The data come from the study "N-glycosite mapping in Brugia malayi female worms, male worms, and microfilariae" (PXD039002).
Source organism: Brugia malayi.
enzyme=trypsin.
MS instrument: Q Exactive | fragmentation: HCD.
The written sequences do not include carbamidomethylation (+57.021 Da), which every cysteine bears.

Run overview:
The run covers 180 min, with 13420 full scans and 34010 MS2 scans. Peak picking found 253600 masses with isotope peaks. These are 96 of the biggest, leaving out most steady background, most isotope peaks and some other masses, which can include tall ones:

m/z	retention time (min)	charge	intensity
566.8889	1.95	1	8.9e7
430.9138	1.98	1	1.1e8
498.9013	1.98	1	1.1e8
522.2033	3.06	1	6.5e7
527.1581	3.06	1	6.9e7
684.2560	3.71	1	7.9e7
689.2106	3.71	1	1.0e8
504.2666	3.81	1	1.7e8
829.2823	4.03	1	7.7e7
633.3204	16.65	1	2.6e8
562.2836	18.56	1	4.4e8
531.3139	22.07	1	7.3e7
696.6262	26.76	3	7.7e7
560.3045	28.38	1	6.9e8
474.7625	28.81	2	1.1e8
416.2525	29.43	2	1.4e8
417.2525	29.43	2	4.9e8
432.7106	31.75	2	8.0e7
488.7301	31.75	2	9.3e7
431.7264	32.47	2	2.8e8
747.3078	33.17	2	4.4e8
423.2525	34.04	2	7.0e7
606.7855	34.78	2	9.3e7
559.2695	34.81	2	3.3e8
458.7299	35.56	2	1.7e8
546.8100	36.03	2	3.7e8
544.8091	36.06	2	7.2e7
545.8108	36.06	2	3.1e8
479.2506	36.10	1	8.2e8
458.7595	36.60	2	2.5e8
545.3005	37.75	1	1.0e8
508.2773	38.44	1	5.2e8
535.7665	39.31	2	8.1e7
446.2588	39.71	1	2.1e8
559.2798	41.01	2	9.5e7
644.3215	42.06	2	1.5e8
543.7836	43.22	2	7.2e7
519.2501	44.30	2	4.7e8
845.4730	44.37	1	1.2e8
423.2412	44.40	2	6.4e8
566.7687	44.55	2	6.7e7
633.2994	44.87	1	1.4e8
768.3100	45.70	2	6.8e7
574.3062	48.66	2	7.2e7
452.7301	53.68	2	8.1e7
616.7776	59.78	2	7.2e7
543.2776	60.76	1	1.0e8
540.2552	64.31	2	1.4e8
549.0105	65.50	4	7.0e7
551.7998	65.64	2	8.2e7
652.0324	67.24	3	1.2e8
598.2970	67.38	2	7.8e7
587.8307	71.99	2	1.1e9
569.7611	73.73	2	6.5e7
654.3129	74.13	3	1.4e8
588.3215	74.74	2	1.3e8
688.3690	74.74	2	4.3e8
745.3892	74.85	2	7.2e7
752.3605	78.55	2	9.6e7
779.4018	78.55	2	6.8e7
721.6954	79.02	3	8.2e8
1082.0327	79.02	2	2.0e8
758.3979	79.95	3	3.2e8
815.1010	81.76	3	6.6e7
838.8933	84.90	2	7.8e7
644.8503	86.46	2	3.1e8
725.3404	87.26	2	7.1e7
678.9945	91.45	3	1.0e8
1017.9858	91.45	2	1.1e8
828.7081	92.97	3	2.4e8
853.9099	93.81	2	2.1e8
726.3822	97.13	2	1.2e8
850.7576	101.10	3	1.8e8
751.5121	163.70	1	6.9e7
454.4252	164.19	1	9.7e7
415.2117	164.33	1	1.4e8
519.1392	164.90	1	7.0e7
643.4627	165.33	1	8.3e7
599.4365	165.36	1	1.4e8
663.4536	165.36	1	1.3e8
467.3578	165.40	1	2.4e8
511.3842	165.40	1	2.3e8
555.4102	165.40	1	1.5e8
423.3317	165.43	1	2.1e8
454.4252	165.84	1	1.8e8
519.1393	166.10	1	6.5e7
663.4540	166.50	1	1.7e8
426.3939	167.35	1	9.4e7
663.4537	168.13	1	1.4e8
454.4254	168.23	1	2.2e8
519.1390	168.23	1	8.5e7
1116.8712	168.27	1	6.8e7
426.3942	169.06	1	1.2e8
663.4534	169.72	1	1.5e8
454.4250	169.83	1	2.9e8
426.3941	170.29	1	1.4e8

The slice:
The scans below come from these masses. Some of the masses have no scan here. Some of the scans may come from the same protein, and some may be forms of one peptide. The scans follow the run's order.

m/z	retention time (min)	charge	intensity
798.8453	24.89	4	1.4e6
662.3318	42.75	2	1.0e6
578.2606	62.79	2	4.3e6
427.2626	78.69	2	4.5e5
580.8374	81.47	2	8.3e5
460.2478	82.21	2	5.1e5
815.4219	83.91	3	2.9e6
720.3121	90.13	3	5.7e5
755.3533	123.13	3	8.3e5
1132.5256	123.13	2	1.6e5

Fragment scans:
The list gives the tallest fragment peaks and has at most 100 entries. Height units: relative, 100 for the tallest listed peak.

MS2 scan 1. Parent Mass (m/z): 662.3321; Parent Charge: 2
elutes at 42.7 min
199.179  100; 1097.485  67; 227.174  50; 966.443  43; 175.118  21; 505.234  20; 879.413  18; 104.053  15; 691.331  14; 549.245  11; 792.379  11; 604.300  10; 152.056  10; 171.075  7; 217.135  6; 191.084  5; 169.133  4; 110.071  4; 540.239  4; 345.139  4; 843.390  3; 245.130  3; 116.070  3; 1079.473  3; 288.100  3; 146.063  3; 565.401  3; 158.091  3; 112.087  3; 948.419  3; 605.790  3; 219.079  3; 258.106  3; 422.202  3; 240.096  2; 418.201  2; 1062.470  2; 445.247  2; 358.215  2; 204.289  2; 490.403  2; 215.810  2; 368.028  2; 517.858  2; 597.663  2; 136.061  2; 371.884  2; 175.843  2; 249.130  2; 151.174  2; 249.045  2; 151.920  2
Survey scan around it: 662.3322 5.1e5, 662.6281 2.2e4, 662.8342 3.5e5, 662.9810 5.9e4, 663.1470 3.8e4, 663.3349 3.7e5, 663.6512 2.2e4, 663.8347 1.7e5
Ion assignments:
mz,ion
175.118,y1+
418.201,y3+
505.234,y4+
604.300,y5+
691.331,y6+
792.379,y7+
879.413,y8+
966.443,y9+
1097.485,y10+
549.245,y10++
605.790,y11++
227.174,b2+
358.215,b3+
445.247,b4+
158.091,y1-NH3+
1079.473,y10-H2O+
540.239,y10-H2O++
199.179,a2+
191.084,int MS-CO
217.135,int IM-CO
219.079,int MS
245.130,int IM
104.053,immonium M
112.087,immonium R-NH3
Call: IIMSSTSVSNER (prob. 0.99)

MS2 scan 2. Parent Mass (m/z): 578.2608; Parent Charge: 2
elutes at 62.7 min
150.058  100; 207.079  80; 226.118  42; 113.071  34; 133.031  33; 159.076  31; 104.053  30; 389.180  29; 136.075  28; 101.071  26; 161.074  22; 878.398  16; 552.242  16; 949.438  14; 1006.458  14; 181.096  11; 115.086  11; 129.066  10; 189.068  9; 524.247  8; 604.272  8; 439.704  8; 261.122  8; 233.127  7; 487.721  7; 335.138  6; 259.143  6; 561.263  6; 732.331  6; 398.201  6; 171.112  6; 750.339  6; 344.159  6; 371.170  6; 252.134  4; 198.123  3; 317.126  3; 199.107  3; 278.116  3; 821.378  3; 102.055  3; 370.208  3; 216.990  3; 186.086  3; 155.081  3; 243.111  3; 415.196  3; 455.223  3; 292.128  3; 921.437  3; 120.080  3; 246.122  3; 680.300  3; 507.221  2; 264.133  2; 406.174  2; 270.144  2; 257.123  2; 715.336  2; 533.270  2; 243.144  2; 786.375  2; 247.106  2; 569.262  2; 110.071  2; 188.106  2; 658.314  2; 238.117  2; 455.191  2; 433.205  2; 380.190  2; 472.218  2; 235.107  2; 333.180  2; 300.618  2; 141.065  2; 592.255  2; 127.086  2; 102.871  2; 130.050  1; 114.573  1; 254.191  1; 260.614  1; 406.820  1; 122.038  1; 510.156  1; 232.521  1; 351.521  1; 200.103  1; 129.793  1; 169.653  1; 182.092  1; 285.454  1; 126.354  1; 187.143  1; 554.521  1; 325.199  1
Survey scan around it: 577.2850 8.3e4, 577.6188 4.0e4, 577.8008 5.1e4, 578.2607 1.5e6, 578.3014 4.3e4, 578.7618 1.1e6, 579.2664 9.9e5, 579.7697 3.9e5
Ion assignments: no ion series assigned
Call: unknown

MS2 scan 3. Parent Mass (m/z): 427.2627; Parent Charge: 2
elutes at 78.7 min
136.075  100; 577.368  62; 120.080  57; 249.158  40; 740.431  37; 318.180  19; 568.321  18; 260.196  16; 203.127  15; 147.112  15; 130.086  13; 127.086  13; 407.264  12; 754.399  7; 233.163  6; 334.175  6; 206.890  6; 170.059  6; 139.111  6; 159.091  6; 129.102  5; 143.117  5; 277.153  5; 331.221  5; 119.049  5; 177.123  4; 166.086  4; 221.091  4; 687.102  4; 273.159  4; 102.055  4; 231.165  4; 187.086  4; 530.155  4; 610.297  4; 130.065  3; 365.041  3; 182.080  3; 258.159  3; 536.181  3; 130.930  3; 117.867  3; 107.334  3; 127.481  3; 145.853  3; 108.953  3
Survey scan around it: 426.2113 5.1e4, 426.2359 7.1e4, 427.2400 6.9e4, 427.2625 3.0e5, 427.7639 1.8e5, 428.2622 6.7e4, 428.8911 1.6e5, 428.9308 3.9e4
Ion assignments:
mz,ion
147.112,y1+
260.196,y2+
407.264,y3+
577.368,y5+
740.431,y6+
277.153,b2+
334.175,b3+
129.102,y1-H2O+
130.086,y1-NH3+
249.158,a2+
221.091,int YG
318.180,int GLF
120.080,immonium F
136.075,immonium Y
Call: LYGLFLK (prob. 0.99)

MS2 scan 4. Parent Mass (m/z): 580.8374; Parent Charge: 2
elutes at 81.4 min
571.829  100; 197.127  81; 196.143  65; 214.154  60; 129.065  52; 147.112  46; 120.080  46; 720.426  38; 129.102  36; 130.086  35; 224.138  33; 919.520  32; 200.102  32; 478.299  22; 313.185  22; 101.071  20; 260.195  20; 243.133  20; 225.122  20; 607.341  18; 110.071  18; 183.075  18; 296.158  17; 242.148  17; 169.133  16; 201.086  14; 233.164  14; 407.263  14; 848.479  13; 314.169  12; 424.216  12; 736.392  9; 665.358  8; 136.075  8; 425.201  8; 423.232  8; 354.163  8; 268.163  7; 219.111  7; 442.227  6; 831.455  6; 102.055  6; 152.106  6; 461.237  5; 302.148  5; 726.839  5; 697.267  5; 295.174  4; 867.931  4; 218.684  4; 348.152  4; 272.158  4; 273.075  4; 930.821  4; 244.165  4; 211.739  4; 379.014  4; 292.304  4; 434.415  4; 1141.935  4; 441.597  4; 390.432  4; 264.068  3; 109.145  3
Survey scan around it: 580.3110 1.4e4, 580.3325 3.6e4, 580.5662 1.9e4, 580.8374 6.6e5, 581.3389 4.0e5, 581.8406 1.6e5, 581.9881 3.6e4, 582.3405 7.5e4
Ion assignments:
mz,ion
147.112,y1+
260.195,y2+
407.263,y3+
478.299,y4+
607.341,y5+
720.426,y6+
848.479,y7+
919.520,y8+
242.148,b2+
313.185,b3+
129.102,y1-H2O+
130.086,y1-NH3+
831.455,y7-NH3+
224.138,b2-H2O+
225.122,b2-NH3+
295.174,b3-H2O+
296.158,b3-NH3+
423.232,b4-H2O+
424.216,b4-NH3+
665.358,b6-H2O+
736.392,b7-H2O+
101.071,a1+
214.154,a2+
571.829,prec-H2O++
183.075,int EA-H2O
200.102,int AQ
201.086,int EA
219.111,int AF
243.133,int LE
314.169,int LEA
348.152,int EAF
442.227,int AQLE
461.237,int LEAF
102.055,immonium E
120.080,immonium F
Call: QIAQLEAFIK (prob. 0.99)

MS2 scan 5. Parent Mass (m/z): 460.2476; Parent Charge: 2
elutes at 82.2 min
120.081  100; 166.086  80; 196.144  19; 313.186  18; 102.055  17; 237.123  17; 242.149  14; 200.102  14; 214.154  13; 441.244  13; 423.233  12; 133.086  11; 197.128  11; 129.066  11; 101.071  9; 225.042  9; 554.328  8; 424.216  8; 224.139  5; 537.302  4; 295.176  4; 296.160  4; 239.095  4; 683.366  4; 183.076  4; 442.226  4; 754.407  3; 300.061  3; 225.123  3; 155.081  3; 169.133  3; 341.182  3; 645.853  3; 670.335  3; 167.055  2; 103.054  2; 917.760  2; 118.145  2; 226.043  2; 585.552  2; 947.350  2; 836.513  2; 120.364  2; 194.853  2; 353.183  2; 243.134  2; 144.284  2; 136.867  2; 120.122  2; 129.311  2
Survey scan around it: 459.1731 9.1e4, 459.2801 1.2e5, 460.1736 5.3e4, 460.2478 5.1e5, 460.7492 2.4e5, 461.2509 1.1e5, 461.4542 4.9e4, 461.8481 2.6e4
Compared with scan 4, the neutral mass is about 241.18 Da lighter. Shared peaks include that scan's b2+ and b3+. Moved by the same mass: that scan's y3+ to 166.086 (y1+ here), y4+ to 237.123 (y2+ here).
Ion assignments:
mz,ion
166.086,y1+
237.123,y2+
242.149,b2+
313.186,b3+
441.244,b4+
554.328,b5+
683.366,b6+
754.407,b7+
224.139,b2-H2O+
225.123,b2-NH3+
295.176,b3-H2O+
296.160,b3-NH3+
423.233,b4-H2O+
424.216,b4-NH3+
537.302,b5-NH3+
101.071,a1+
214.154,a2+
200.102,int AQ
243.134,int LE
442.226,int AQLE
102.055,immonium E
120.081,immonium F
Call: QIAQLEAF (prob. 0.99)

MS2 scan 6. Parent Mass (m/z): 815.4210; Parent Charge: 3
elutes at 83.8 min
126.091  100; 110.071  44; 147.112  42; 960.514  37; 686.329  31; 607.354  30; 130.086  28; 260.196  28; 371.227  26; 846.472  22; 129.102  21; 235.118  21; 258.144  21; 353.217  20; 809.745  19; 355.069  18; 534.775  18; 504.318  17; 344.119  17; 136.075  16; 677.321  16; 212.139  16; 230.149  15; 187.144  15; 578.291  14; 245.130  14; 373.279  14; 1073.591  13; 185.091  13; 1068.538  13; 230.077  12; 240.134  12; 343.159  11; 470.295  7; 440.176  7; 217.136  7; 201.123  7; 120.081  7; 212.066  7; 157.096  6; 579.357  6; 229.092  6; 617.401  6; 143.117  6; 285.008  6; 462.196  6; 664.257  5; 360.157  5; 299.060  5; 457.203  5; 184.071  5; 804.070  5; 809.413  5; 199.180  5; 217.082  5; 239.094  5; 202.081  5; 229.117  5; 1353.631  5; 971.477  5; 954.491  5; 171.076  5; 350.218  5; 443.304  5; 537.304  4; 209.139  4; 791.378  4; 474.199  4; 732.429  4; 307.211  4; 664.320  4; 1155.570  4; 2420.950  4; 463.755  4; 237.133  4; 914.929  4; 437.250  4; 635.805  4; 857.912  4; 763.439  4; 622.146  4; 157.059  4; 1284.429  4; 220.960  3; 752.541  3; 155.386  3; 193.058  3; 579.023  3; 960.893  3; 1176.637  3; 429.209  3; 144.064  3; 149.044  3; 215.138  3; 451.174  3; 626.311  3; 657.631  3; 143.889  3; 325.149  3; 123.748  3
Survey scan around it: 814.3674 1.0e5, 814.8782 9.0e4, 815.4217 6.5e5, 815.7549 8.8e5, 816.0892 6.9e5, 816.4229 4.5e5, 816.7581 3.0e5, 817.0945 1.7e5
Ion assignments: no ion series assigned
Call: not identified

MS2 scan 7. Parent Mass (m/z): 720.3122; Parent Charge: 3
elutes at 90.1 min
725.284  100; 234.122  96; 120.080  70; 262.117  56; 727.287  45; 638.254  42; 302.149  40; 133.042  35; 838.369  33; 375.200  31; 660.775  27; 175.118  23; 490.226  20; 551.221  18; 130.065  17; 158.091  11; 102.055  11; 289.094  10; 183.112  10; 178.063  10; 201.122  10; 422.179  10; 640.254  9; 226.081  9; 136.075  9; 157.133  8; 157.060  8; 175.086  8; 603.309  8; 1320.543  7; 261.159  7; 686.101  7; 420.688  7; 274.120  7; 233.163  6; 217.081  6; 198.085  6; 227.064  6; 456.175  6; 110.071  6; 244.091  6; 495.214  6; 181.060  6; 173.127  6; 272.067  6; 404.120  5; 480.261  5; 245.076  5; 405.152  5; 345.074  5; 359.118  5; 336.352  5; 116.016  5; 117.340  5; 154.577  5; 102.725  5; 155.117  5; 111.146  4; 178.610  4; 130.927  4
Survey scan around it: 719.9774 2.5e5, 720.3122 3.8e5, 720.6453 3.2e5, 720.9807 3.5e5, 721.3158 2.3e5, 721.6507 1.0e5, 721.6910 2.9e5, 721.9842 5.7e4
Ion assignments:
mz,ion
175.118,y1+
422.179,y3+
551.221,y4+
638.254,y5+
725.284,y6+
838.369,y7+
262.117,b2+
375.200,b3+
490.226,b4+
603.309,b5+
1320.543,b11+
158.091,y1-NH3+
405.152,y3-NH3+
234.122,a2+
173.127,int LS-CO
183.112,int LS-H2O
201.122,int LS
217.081,int SE
227.064,int DE-H2O
233.163,int FL-CO
244.091,int QD
245.076,int DE
261.159,int FL
274.120,int LC
289.094,int CQ
359.118,int DEN
404.120,int CQD
102.055,immonium E
120.080,immonium F
133.042,immonium C(cam)
Call: NFLDLCQDENALSSECSR at M+1 (prob. 0.99)

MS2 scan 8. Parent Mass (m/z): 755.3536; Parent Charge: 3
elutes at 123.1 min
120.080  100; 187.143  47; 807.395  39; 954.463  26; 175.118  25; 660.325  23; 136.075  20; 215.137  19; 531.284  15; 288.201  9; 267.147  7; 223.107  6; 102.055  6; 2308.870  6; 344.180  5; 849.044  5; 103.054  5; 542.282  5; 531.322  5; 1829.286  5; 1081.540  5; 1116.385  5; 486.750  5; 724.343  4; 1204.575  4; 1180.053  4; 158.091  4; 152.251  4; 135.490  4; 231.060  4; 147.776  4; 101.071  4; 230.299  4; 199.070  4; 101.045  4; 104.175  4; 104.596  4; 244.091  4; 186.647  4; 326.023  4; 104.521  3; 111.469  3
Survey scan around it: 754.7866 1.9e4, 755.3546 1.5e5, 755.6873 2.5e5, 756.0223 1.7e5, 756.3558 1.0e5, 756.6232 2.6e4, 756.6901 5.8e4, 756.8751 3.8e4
Ion assignments:
mz,ion
175.118,y1+
288.201,y2+
531.284,y4+
660.325,y5+
807.395,y6+
954.463,y7+
215.137,b2+
344.180,b3+
158.091,y1-NH3+
187.143,a2+
231.060,int DD
244.091,int EN
102.055,immonium E
120.080,immonium F
136.075,immonium Y
Call: TLEMSYLDDELFFENELR (prob. 0.90)

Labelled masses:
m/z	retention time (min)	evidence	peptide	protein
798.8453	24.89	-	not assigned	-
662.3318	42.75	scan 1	IIMSSTSVSNER	Bm5654, isoform c (A0A1P6C580)
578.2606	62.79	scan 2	not assigned	-
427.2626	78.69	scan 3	LYGLFLK	Bm5654, isoform c (A0A1P6C580)
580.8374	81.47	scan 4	QIAQLEAFIK	Bm5654, isoform c (A0A1P6C580)
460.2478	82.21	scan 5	QIAQLEAF	Bm5654, isoform c (A0A1P6C580)
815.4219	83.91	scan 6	not assigned	-
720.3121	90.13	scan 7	NFLDLCQDENALSSECSR at M+1	Bm5654, isoform c (A0A1P6C580)
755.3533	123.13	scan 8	TLEMSYLDDELFFENELR	Bm5654, isoform c (A0A1P6C580)
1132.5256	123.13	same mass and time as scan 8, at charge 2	TLEMSYLDDELFFENELR	Bm5654, isoform c (A0A1P6C580)

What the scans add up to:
- Scans 1, 3, 4, 5, 7 and 8: 6 peptides of Bm5654, isoform c (Bm5654, A0A1P6C580). These scans cover residues 847-864, 883-907 and 1023-1044 of its 1089 residues.